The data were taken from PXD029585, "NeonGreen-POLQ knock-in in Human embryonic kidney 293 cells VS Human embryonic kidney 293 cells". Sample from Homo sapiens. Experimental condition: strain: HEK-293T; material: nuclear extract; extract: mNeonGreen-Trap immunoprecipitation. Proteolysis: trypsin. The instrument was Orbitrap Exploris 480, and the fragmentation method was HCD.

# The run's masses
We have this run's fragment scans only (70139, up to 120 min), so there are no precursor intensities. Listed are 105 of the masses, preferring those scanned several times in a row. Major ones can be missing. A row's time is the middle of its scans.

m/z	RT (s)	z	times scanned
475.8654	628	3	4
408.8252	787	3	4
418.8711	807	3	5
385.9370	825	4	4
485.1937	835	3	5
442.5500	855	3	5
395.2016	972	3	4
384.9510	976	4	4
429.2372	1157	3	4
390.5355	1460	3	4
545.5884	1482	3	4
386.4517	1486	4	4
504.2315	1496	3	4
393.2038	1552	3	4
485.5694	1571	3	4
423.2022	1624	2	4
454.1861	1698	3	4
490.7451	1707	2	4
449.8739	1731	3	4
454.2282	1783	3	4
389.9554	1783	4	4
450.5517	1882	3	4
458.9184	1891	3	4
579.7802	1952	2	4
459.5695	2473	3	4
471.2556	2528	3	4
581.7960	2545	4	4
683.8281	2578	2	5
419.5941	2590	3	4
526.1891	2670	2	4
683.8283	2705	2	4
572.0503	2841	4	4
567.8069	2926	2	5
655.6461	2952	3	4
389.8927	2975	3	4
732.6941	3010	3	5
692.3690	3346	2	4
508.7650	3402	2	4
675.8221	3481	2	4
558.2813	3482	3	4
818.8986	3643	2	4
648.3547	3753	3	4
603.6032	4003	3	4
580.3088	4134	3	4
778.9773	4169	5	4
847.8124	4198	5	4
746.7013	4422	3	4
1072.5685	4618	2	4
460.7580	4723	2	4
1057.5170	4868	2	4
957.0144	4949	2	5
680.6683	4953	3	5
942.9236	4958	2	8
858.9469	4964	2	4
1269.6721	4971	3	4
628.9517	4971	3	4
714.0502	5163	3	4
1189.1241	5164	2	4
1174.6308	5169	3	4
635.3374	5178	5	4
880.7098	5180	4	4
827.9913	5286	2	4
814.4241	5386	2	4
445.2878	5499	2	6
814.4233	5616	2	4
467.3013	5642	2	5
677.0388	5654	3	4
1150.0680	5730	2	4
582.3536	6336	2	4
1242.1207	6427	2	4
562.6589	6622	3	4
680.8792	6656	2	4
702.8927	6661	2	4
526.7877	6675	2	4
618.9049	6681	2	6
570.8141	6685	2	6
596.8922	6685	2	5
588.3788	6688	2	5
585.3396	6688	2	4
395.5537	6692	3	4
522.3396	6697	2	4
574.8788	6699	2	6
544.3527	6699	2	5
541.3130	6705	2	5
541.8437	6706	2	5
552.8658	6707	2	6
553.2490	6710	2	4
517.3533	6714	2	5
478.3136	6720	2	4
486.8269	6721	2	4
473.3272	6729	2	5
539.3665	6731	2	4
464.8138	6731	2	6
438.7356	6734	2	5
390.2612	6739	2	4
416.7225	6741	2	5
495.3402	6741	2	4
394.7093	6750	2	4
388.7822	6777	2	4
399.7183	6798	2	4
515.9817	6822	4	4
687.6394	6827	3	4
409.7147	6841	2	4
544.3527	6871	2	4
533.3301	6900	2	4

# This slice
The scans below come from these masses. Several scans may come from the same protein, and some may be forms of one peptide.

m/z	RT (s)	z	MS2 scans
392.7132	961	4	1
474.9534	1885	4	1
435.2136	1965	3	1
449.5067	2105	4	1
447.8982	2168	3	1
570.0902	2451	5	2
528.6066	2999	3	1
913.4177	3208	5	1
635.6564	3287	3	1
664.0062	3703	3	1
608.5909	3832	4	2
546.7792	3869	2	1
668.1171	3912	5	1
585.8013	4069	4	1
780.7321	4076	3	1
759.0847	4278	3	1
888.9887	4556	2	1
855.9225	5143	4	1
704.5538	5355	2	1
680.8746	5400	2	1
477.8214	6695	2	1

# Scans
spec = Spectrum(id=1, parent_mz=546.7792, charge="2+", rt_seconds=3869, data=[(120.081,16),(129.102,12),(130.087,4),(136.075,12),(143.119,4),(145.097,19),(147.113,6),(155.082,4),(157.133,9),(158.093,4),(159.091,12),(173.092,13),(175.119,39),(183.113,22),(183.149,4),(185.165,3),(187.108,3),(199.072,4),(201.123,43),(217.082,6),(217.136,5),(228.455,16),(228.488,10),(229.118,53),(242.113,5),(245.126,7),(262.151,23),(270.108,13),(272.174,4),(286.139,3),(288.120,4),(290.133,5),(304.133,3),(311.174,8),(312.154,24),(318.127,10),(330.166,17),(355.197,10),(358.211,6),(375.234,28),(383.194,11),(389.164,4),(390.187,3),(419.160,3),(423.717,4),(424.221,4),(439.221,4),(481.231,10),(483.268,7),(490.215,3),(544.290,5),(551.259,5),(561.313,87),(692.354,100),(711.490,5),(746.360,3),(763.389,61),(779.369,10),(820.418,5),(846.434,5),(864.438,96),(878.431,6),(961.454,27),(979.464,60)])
Peptide call: LDTAMWLSR
Confidence in the match: 99%
Marked peaks:
TA-28 internal: 145.097
TA-18 internal: 155.082
y1-17: 158.093
immonium W: 159.091
TA internal: 173.092
y1: 175.119
DT-18 internal: 199.072
a2: 201.123
DT internal: 217.082
b2: 229.118
y2-17: 245.126
y2: 262.151
DTA-18 internal: 270.108
DTA internal: 288.120
MW-28 internal: 290.133
TAM internal: 304.133
b3-18: 312.154
MW internal: 318.127
b3: 330.166
y3-17: 358.211
y3: 375.234
b4-18: 383.194
AMW internal: 389.164
DTAM internal: 419.160
y7-18^2+: 423.717
y8-18^2+: 481.231
TAMW internal: 490.215
y4-17: 544.290
y4: 561.313
y5: 692.354
y6-17: 746.360
y6: 763.389
y7-18: 846.434
y7: 864.438
y8-18: 961.454
y8: 979.464

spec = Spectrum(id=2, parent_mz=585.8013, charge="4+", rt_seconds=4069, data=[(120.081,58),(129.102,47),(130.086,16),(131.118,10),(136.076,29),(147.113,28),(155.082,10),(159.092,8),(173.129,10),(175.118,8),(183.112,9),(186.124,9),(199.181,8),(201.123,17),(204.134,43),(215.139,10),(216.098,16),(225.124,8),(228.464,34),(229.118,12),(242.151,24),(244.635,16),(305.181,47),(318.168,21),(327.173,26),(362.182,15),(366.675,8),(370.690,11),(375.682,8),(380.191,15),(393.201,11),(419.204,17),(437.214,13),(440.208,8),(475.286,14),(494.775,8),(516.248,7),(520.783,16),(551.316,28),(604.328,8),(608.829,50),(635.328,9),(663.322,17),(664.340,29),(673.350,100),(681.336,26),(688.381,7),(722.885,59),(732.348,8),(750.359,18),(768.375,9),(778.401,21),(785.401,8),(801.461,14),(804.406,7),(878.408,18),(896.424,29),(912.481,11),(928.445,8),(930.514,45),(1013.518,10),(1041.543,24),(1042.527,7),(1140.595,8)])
Peptide call: ELHGPFSQVEDLERVEGITGK
Confidence in the match: 99%
Marked peaks:
immonium F: 120.081
y1-18: 129.102
y1-17: 130.086
y1: 147.113
GP internal: 155.082
y2-18: 186.124
y4-17^2+: 201.123
y2: 204.134
a2: 215.139
SQ internal: 216.098
b2-18: 225.124
VE internal: 229.118
y3: 305.181
b3-18: 362.182
b7-18^2+: 375.682
b3: 380.191
b4-18: 419.204
b4: 437.214
b8-17^2+: 440.208
y5: 475.286
y9^2+: 494.775
y10^2+: 551.316
y6: 604.328
y11^2+: 608.829
y17^3+: 635.328
b6-18: 663.322
y12-18^2+: 664.340
y12^2+: 673.350
b6: 681.336
y13^2+: 722.885
b13-18^2+: 732.348
b7-18: 750.359
y14-17^2+: 778.401
b8-18: 878.408
b8: 896.424

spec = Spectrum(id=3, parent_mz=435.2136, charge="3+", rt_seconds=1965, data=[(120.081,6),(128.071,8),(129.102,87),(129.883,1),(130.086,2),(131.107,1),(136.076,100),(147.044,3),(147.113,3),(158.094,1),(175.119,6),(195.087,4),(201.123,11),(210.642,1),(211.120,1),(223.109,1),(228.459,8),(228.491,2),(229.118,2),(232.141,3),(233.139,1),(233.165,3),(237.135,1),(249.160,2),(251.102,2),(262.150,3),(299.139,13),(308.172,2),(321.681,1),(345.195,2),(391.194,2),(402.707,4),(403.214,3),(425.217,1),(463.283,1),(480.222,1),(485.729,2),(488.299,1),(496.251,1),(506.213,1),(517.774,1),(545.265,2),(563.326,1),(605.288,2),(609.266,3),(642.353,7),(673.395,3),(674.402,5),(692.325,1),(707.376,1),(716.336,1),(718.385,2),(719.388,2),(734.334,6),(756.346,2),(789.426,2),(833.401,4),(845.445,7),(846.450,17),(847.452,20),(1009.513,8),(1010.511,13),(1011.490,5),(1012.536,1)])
Peptide call: YLGHVEVDESR
Confidence in the match: 99%
Marked peaks:
immonium Y: 136.076
y1-17: 158.094
y1: 175.119
a2: 249.160
y2: 262.150
LGH internal: 308.172
y3: 391.194
y8^2+: 485.729
y4: 506.213
y5: 605.288
y6: 734.334
y7: 833.401

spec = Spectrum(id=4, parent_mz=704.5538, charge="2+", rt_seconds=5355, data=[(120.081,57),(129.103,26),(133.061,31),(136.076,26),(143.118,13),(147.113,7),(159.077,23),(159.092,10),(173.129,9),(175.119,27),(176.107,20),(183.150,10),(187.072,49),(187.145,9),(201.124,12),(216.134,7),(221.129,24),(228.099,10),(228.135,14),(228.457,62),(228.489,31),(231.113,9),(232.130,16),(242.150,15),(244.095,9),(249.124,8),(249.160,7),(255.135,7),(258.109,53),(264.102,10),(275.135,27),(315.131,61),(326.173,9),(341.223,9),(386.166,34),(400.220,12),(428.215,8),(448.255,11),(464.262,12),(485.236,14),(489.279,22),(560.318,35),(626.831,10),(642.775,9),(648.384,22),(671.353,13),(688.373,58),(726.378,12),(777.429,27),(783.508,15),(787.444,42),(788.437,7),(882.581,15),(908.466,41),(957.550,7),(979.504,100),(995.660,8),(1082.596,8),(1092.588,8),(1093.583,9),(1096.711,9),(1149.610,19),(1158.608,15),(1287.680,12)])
Peptide call: none found

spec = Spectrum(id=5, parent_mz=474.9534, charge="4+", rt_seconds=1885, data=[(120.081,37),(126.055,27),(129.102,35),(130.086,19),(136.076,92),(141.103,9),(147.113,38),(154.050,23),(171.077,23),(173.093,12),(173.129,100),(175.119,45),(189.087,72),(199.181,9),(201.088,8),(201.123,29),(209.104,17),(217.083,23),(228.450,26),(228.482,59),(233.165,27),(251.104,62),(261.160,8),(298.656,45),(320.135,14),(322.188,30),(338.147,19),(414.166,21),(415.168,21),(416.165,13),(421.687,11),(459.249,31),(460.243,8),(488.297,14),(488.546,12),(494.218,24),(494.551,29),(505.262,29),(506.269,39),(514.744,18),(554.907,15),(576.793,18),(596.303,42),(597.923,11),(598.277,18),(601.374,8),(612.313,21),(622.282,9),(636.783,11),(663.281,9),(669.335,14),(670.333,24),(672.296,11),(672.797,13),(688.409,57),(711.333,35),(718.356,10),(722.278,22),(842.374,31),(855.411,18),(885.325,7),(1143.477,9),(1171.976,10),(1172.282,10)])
Peptide call: SEEAHAEDSVMDHHFR
Confidence in the match: 99%
Marked peaks:
immonium F: 120.081
y1: 175.119
a2: 189.087
b2: 217.083
y4^2+: 298.656
EAH-18 internal: 320.135
y2: 322.188
EAH internal: 338.147
y6^2+: 421.687
y3: 459.249
y12^3+: 494.218
y12^3+ iso1: 494.551
y8^2+: 514.744
y4: 596.303
y10^2+: 636.783
y11-18^2+: 663.281
y11^2+: 672.296
y11^2+ iso1: 672.797
y5: 711.333
y6: 842.374

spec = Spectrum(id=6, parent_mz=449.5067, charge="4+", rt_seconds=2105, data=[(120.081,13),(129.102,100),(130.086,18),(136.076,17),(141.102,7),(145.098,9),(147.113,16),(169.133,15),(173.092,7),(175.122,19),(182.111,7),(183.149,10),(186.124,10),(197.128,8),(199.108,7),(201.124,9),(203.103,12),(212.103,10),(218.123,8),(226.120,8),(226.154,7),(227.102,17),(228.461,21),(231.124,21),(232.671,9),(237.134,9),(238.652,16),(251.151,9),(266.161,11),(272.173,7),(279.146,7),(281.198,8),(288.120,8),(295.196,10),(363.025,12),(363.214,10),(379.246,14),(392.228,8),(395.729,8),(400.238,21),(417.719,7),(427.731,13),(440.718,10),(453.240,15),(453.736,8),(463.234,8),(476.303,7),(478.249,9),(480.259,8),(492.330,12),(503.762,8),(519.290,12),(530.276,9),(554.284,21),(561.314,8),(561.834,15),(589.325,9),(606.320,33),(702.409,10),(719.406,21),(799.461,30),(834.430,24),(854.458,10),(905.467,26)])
Peptide call: KHLLPVTTADLSSKER
Confidence in the match: 99%
Marked peaks:
y1: 175.122
b2: 266.161
TAD internal: 288.120
b5^2+: 295.196
b3: 379.246
y7^2+: 417.719
y8^2+: 453.240
b4: 492.330
y9^2+: 503.762
y4: 519.290
y10^2+: 554.284
y5: 606.320
y6: 719.406
y7: 834.430
y8: 905.467

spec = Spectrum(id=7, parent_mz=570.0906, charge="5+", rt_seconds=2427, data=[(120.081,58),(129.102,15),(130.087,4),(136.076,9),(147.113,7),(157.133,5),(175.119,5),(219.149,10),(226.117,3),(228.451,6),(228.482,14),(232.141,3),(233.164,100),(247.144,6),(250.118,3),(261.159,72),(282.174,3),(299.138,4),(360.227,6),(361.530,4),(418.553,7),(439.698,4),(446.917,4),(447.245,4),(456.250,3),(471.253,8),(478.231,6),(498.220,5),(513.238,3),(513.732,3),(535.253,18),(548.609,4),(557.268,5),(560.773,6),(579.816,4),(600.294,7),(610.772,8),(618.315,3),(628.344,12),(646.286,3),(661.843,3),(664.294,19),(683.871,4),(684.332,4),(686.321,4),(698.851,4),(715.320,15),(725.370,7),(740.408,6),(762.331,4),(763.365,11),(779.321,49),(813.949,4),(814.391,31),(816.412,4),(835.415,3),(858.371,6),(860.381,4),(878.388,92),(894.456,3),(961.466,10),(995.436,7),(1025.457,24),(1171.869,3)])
Peptide call: HRSPLEKPHNGLLFPQHGDYQYGR
Confidence in the match: 90%
Marked peaks:
immonium F: 120.081
immonium Y: 136.076
y1: 175.119
y2: 232.141
b9^3+: 361.530
b11^3+: 418.553
b12^3+: 456.250
y8^2+: 498.220
y10^2+: 610.772
b11-18^2+: 618.315
b12^2+: 683.871
y5: 686.321
b13^2+: 740.408
b14^2+: 813.949
y7: 858.371
y8: 995.436

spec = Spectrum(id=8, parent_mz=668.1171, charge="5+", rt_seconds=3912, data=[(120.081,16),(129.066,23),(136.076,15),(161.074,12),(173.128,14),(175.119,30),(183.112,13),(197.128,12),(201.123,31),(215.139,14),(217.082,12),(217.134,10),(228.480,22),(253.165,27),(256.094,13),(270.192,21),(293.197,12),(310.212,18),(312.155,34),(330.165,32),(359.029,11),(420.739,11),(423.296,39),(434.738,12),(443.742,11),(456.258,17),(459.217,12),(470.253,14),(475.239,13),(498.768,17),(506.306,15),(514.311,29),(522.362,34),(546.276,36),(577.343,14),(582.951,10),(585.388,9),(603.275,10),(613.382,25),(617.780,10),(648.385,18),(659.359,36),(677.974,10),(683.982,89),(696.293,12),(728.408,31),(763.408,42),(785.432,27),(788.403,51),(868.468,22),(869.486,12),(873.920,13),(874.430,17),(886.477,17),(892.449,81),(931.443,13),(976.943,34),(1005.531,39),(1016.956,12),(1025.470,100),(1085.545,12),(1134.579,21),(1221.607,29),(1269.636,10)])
Peptide call: LRPFVDGTAGASDPPCVRGM(ox)DSCSLEIANWR
Confidence in the match: 90%
Marked peaks:
immonium F: 120.081
AG internal: 129.066
y1: 175.119
b2-17: 253.165
b2: 270.192
b8-18^2+: 434.738
b8^2+: 443.742
b9-18^2+: 470.253
y3: 475.239
b10-18^2+: 498.768
b4: 514.311
y4: 546.276
a5: 585.388
b5: 613.382
y5: 659.359
y18^3+: 683.982
b6: 728.408
b7: 785.432
y6: 788.403
b8-18: 868.468
b8: 886.477
y17^2+: 976.943
y18-17^2+: 1016.956
y18^2+: 1025.470
Probable co-eluting peptide: ISEIEDAAFLAR (2+, m/z 667.85): b2 201.123, b3 330.165, y4 506.306, y5 577.343, y6 648.385, y7 763.408, y8 892.449, y9 1005.531, y10 1134.579, y11 1221.607

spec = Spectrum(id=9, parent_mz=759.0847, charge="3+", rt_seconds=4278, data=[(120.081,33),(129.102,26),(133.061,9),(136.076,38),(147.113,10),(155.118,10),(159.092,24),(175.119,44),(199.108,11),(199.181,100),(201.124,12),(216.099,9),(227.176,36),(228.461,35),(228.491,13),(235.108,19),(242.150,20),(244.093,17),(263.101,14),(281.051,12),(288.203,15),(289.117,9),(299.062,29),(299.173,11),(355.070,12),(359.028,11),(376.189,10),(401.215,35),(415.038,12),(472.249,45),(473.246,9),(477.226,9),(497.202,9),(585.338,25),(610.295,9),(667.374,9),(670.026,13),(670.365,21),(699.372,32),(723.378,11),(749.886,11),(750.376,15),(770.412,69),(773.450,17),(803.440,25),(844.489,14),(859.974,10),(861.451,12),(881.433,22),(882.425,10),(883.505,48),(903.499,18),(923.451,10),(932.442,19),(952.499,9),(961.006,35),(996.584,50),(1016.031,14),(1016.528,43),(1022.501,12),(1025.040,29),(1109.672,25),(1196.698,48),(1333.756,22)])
Peptide call: LLQDSLGGSAHSILIANIAPER
Confidence in the match: 99%
Marked peaks:
y1: 175.119
a2: 199.181
SL internal: 201.124
GSA internal: 216.099
b2: 227.176
LQ internal: 242.150
QD internal: 244.093
IAN internal: 299.173
y3: 401.215
y4: 472.249
y5: 585.338
y12^2+: 667.374
b6: 670.365
y6: 699.372
y7: 770.412
y16^2+: 803.440
y17^2+: 859.974
y8: 883.505
y18^2+: 903.499
y19-17^2+: 952.499
y19^2+: 961.006
y9: 996.584
y20-18^2+: 1016.031
y20-17^2+: 1016.528
y20^2+: 1025.040
y10: 1109.672
y11: 1196.698
y12: 1333.756

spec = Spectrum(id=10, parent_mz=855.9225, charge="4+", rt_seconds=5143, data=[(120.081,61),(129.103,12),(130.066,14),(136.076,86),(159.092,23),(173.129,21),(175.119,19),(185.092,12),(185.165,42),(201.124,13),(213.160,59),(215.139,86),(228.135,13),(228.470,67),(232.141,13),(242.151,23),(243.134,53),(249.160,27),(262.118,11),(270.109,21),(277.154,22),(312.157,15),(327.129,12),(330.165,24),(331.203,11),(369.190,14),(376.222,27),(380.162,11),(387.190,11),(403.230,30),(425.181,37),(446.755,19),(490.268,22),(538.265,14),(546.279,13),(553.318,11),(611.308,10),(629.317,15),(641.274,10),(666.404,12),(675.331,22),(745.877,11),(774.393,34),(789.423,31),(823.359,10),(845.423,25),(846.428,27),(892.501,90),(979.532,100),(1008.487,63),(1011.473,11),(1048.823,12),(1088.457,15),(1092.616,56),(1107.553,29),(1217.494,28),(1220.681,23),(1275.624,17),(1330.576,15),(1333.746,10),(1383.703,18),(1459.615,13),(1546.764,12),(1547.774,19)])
Peptide call: LESLDALEPEEKAEDCWELQISPELLAHGR
Confidence in the match: 90%
Marked peaks:
immonium W: 159.092
y1: 175.119
a2: 215.139
y2: 232.141
b2: 243.134
b3-18: 312.157
b3: 330.165
EEK internal: 387.190
y8^2+: 446.755
y9^2+: 490.268
y5: 553.318
b6-18: 611.308
b6: 629.317
y6: 666.404
y8: 892.501
y9: 979.532
y10: 1092.616
y11: 1220.681
y22^2+: 1275.624
y12: 1333.746

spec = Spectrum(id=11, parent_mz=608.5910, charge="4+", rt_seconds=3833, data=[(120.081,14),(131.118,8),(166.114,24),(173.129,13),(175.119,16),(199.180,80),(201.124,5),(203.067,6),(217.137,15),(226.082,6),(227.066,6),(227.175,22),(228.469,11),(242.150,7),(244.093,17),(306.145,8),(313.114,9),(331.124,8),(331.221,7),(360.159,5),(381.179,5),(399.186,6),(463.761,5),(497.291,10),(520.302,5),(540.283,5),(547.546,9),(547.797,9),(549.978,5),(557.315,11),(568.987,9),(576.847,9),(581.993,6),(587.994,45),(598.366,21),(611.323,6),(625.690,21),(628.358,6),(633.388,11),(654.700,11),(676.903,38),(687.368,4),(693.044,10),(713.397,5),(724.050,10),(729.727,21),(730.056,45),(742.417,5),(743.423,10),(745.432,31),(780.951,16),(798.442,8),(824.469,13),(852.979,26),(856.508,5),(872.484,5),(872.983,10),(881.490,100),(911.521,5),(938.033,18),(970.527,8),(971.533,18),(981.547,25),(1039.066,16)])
Against scan 9, this peptide measures about 156.10 Da heavier. Recurring here: scan 9's b2 and y1. Moved by the same mass, divided by the ion's charge: scan 9's y3 to 557.315 (y4 here), y4 to 628.358 (y5 here), y12^2+ to 745.432 (y13^2+ here), y16^2+ to 881.490 (y17^2+ here), y18^2+ to 981.547 (y19^2+ here).
Peptide call: LLQDSLGGSAHSILIANIAPERR
Confidence in the match: 99%
Marked peaks:
y2^2+: 166.114
SL-28 internal: 173.129
y1: 175.119
a2: 199.180
SL internal: 201.124
DS internal: 203.067
b2: 227.175
LQ internal: 242.150
QD internal: 244.093
QDS-18 internal: 313.114
QDS internal: 331.124
y2: 331.221
y8^2+: 463.761
y13^3+: 497.291
y9^2+: 520.302
b11^2+: 540.283
y15^3+: 549.978
y4: 557.315
y16^3+: 568.987
y10^2+: 576.847
y17^3+: 587.994
y5-17: 611.323
y18^3+: 625.690
y5: 628.358
y11^2+: 633.388
y19^3+: 654.700
y12^2+: 676.903
y20^3+: 693.044
y13^2+: 745.432
y14^2+: 780.951
y15^2+: 824.469
y16^2+: 852.979
y17-18^2+: 872.484
y17-17^2+: 872.983
y17^2+: 881.490
y19^2+: 981.547
y20^2+: 1039.066
Probable co-eluting peptide: MIDLSGNPVLR (2+, m/z 607.83): b3 360.159, y5 598.366, y7 742.417, y9 970.527

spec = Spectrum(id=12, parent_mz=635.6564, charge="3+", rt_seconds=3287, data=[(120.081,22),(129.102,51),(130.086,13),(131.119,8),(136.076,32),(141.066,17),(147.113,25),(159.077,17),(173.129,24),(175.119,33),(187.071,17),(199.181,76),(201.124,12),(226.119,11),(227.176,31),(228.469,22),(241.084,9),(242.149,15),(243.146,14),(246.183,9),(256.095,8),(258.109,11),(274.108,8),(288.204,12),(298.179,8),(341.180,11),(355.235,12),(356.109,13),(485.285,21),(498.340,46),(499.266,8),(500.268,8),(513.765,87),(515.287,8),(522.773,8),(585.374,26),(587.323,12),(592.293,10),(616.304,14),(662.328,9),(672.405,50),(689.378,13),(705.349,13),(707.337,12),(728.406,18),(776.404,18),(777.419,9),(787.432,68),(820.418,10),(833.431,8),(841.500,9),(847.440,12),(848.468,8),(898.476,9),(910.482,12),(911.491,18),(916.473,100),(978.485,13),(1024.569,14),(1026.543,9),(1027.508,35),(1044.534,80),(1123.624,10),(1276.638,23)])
Peptide call: ADSINKPFAQQCQDLVK
Confidence in the match: 90%
Marked peaks:
immonium F: 120.081
y1-18: 129.102
y1-17: 130.086
y1: 147.113
a2: 159.077
b2: 187.071
y2: 246.183
b3-18: 256.095
b3: 274.108
b11-17^2+: 592.293
y6: 705.349
b13-18^2+: 707.337
y7: 833.431
y11: 1276.638
Probable co-eluting peptide: LLQEDSSPLLR (2+, m/z 635.85): y1 175.119, b2 227.176, y2 288.204, b3 355.235, y4 498.340, y5 585.374, y6 672.405, y7 787.432, y8 916.473, y9 1044.534

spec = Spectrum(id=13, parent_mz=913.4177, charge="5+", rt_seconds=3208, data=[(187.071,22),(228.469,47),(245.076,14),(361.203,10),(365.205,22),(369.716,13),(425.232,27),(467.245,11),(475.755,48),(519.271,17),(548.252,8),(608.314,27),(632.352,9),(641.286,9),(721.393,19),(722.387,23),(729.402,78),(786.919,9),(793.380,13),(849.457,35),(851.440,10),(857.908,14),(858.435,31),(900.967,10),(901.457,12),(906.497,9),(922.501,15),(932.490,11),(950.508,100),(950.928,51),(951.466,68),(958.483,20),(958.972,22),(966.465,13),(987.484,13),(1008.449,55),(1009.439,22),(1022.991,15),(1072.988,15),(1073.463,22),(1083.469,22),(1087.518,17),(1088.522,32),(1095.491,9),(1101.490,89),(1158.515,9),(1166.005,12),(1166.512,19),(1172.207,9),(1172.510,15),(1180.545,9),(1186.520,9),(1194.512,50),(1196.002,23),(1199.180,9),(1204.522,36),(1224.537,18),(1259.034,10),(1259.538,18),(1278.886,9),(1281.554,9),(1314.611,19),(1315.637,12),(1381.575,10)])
Peptide call: no confident match

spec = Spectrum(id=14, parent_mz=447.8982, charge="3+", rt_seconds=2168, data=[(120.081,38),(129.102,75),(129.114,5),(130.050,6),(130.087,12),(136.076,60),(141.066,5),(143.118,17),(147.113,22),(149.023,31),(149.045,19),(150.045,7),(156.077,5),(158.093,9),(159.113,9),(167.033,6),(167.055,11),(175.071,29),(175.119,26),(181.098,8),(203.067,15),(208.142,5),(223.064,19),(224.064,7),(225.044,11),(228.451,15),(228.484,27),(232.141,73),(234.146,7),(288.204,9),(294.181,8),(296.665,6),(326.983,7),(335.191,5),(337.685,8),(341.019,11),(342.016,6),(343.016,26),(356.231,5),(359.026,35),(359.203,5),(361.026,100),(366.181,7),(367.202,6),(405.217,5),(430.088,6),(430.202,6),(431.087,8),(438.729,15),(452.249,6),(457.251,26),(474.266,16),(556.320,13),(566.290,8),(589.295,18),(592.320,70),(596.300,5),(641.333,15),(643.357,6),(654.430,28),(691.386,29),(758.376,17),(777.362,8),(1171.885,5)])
Peptide call: KVQFDGTNSAFK
Confidence in the match: 90%
Marked peaks:
immonium F: 120.081
y1-18: 129.102
y1-17: 130.087
y1: 147.113
y2: 294.181
b3: 356.231
y4: 452.249
y5: 566.290
b11-18^2+: 589.295
b7-18: 758.376

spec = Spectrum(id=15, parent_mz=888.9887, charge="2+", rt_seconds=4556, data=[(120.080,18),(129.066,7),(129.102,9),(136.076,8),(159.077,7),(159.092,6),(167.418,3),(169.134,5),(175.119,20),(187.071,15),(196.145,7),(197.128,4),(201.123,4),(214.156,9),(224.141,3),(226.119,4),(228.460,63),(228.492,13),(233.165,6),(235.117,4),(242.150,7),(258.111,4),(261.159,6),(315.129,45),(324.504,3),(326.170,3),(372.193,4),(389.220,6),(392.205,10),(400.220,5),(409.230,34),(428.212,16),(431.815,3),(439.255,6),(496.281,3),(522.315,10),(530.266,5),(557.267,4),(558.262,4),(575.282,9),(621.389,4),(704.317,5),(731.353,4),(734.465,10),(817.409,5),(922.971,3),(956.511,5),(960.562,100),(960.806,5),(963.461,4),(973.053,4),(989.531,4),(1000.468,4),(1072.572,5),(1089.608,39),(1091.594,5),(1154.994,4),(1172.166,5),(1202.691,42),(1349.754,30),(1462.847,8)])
Peptide call: GEQLFLEPELVIPHR
Confidence in the match: 99%
Marked peaks:
immonium F: 120.080
a2: 159.077
y1: 175.119
b2: 187.071
QL-28 internal: 214.156
LF-28 internal: 233.165
PH internal: 235.117
QL internal: 242.150
LF internal: 261.159
b3: 315.129
QLF internal: 389.220
y3-17: 392.205
a4: 400.220
y3: 409.230
b4: 428.212
PELV internal: 439.255
y4: 522.315
b5-18: 557.267
b5-17: 558.262
b5: 575.282
y5: 621.389
y6: 734.465
b7: 817.409
y8: 960.562
y9-17: 1072.572
y9: 1089.608
y10: 1202.691
y11: 1349.754
y12: 1462.847

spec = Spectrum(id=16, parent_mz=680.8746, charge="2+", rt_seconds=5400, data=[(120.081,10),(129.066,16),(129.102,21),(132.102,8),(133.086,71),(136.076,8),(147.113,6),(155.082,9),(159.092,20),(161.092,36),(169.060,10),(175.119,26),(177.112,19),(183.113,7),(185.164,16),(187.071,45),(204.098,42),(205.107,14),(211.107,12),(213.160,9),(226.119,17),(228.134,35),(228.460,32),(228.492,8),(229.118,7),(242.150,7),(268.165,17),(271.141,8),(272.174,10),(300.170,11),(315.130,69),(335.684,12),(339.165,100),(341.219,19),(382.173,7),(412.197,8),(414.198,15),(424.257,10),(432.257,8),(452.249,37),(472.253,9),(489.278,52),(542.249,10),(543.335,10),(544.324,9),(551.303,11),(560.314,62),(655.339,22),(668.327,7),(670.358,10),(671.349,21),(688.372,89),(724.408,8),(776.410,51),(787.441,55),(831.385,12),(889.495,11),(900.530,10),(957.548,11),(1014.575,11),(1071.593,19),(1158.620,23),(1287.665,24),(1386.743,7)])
Peptide call: ATLWIPQWFAK
Confidence in the match: 90%
Marked peaks:
immonium F: 120.081
y1-18: 129.102
y1: 147.113
b2-18: 155.082
immonium W: 159.092
b3-18: 268.165
b4: 472.253
y4: 551.303
y6: 776.410
y7: 889.495

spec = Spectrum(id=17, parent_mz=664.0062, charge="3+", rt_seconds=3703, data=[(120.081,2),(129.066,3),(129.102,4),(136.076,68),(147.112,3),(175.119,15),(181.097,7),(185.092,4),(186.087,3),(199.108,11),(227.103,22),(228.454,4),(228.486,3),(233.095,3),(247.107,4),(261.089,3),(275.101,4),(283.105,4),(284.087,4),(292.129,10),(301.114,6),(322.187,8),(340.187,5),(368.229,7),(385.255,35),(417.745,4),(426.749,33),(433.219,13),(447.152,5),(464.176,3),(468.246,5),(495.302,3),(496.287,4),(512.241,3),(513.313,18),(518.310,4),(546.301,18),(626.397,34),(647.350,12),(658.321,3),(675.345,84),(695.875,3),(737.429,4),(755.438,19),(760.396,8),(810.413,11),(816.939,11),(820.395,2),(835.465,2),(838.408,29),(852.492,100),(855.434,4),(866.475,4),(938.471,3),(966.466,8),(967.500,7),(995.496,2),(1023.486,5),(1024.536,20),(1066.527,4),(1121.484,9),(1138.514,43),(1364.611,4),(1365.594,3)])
Peptide call: RFEIEYQGDPELQPIR
Confidence in the match: 99%
Marked peaks:
immonium F: 120.081
immonium Y: 136.076
y1: 175.119
QG internal: 186.087
PE-28 internal: 199.108
PE internal: 227.103
YQ internal: 292.129
QGD internal: 301.114
PEL internal: 340.187
y3-17: 368.229
y3: 385.255
y7-18^2+: 417.745
y7^2+: 426.749
b3: 433.219
YQGD internal: 464.176
PELQ internal: 468.246
y4-18: 495.302
y4-17: 496.287
y4: 513.313
a4: 518.310
b4: 546.301
y5: 626.397
a5: 647.350
b5: 675.345
y6-18: 737.429
y6: 755.438
a6: 810.413
b6-18: 820.395
y7-17: 835.465
b6: 838.408
y7: 852.492
a7: 938.471
b7: 966.466
precursor^2+: 995.496
b8: 1023.486
y9: 1024.536
b9-17: 1121.484
b9: 1138.514
b11: 1364.611

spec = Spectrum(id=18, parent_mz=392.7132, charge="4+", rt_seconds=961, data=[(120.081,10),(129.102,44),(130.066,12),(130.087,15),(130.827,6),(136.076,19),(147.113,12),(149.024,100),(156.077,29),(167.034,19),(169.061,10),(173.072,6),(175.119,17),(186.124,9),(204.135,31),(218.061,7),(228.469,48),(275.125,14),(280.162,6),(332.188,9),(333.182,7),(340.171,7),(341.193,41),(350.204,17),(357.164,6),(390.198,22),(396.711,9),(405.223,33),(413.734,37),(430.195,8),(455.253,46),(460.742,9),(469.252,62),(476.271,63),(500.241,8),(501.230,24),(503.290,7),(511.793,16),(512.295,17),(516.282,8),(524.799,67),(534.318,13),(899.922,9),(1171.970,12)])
Peptide call: VGRRPDQQLQGEGK
Confidence in the match: 99%
Marked peaks:
a2: 129.102
y1-17: 130.087
y1: 147.113
y2-18: 186.124
y2: 204.135
b6-18^2+: 332.188
b6^2+: 341.193
y4: 390.198
b7-17^2+: 396.711
b7^2+: 405.223
b8-17^2+: 460.742
b8^2+: 469.252
y5-17: 501.230

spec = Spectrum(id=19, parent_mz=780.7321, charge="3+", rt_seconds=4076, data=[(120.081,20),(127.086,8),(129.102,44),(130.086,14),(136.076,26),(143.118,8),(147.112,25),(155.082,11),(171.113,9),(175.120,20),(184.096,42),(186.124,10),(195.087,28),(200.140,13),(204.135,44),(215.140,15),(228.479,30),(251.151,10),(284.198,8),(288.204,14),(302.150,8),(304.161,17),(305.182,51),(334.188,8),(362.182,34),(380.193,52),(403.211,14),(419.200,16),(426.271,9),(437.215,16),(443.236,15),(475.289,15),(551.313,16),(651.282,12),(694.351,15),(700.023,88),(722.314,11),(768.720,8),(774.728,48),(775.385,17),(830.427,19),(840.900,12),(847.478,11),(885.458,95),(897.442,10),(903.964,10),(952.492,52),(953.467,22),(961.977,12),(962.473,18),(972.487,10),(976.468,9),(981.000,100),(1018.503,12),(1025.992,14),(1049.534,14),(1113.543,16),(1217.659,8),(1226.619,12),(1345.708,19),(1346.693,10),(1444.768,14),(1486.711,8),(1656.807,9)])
The same neutral mass as scan 2, in a different charge state and at about the same time. Recurring here: that scan's b3, b4, y1, y2, y3, y5 and y10^2+.
Peptide call: ELHGPFSQVEDLERVEGITGK
Confidence in the match: 99%
Marked peaks:
immonium F: 120.081
GP-28 internal: 127.086
y1-18: 129.102
y1-17: 130.086
GI-28 internal: 143.118
y1: 147.112
GP internal: 155.082
GI internal: 171.113
y2-18: 186.124
HG internal: 195.087
y2: 204.135
a2: 215.140
LH internal: 251.151
GPF internal: 302.150
y3: 305.182
b3-18: 362.182
b3: 380.193
b4-18: 419.200
b4: 437.215
y5: 475.289
y10^2+: 551.313
y19^3+: 700.023
precursor-18^3+: 774.728
y15^2+: 830.427
y16^2+: 903.964
y17^2+: 952.492
b17-17^2+: 953.467
b17^2+: 961.977
b17^2+ iso1: 962.473
y18-17^2+: 972.487
y18^2+: 981.000
b18^2+: 1018.503
y19^2+: 1049.534
y12: 1345.708
y13: 1444.768

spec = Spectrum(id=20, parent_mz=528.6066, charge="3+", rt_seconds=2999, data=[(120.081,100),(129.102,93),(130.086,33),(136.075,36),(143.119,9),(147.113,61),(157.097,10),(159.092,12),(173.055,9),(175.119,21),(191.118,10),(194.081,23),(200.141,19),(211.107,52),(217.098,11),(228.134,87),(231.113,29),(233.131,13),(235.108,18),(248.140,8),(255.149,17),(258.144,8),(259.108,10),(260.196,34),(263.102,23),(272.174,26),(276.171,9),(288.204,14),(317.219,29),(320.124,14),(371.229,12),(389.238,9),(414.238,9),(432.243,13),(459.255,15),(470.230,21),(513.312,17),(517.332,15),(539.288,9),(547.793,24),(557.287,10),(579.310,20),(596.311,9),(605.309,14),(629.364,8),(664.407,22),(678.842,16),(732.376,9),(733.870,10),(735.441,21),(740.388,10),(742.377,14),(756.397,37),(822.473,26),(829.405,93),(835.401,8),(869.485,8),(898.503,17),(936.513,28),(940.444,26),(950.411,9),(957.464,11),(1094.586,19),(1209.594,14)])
Peptide call: VQFDGTNSAFKELK
Confidence in the match: 99%
Marked peaks:
immonium F: 120.081
y1-18: 129.102
y1-17: 130.086
y1: 147.113
DG internal: 173.055
a2: 200.141
b2-17: 211.107
b2: 228.134
FD-28 internal: 235.108
KE internal: 258.144
y2: 260.196
FD internal: 263.102
FK internal: 276.171
FDG internal: 320.124
y3-18: 371.229
y3: 389.238
y4: 517.332
y10-17^2+: 539.288
y10^2+: 547.793
y11-18^2+: 596.311
y11^2+: 605.309
y5: 664.407
y12^2+: 678.842
y13-18^2+: 733.870
y6: 735.441
y7: 822.473
y8: 936.513
y10: 1094.586
y11: 1209.594
Probable co-eluting peptide: VQSYFDGIK (2+, m/z 528.77): y3 317.219, y4 432.243, y5 579.310, y6 742.377, y7 829.405, y8 957.464

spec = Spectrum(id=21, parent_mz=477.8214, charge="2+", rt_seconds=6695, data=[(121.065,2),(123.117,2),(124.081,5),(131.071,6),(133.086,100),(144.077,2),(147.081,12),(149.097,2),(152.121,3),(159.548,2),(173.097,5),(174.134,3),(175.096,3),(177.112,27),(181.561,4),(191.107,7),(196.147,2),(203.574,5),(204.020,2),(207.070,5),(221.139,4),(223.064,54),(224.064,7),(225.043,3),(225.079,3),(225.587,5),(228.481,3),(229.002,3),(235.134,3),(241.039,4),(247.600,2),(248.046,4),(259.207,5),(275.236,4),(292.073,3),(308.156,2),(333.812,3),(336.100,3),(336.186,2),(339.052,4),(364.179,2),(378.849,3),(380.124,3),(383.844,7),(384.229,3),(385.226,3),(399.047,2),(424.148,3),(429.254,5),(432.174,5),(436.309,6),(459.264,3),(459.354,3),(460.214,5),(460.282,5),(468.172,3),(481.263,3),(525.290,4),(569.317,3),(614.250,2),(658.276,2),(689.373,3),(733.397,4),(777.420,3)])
Peptide call: no reliable match

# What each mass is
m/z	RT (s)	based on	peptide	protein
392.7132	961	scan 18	VGRRPDQQLQGEGK	SERBP1
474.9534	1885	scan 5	SEEAHAEDSVMDHHFR	SERBP1
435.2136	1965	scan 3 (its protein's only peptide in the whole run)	YLGHVEVDESR	NUMB (rests on one peptide)
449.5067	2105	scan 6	KHLLPVTTADLSSKER	SLC35E1
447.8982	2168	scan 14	KVQFDGTNSAFK	CKAP2
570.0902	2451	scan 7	HRSPLEKPHNGLLFPQHGDYQYGR	SLC35E1
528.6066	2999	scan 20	VQFDGTNSAFKELK	CKAP2
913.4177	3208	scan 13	unassigned	-
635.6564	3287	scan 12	ADSINKPFAQQCQDLVK	SMPD4
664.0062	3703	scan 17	RFEIEYQGDPELQPIR	SMPD4
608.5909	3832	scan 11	LLQDSLGGSAHSILIANIAPERR	KIF22
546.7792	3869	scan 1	LDTAMWLSR	TMEM33
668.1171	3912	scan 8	LRPFVDGTAGASDPPCVRGM(ox)DSCSLEIANWR	KIF22
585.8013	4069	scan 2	ELHGPFSQVEDLERVEGITGK	KIF22
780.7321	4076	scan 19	ELHGPFSQVEDLERVEGITGK	KIF22
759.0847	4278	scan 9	LLQDSLGGSAHSILIANIAPER	KIF22
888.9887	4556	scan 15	GEQLFLEPELVIPHR	SMPD4
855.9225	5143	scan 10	LESLDALEPEEKAEDCWELQISPELLAHGR	KIF22
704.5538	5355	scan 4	unassigned	-
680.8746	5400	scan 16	ATLWIPQWFAK	SMPD4
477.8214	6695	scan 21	unassigned	-

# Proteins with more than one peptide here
- Scans 2, 8, 9, 10, 11 and 19: 5 peptides of Kinesin-like protein KIF22 (KIF22, Q14807). These scans cover residues 50-80, 328-350, 560-589 and 623-643 of its 665 residues.
- Scans 5 and 18: 2 peptides of SERPINE1 mRNA-binding protein 1 (SERBP1, Q8NC51). These scans cover residues 109-122 and 330-345 of its 408 residues.
- Scans 6 and 7: 2 peptides of Solute carrier family 35 member E1 (SLC35E1, Q96K37). These scans cover residues 345-384 of its 410 residues.
- Scans 12, 15, 16 and 17: 4 peptides of Sphingomyelin phosphodiesterase 4 (SMPD4, Q9NXE4). These scans cover residues 18-28, 57-73, 524-538 and 721-736 of its 866 residues.
- Scans 14 and 20: 2 peptides of Cytoskeleton-associated protein 2 (CKAP2, Q8WWK9). These scans cover residues 606-620 of its 683 residues.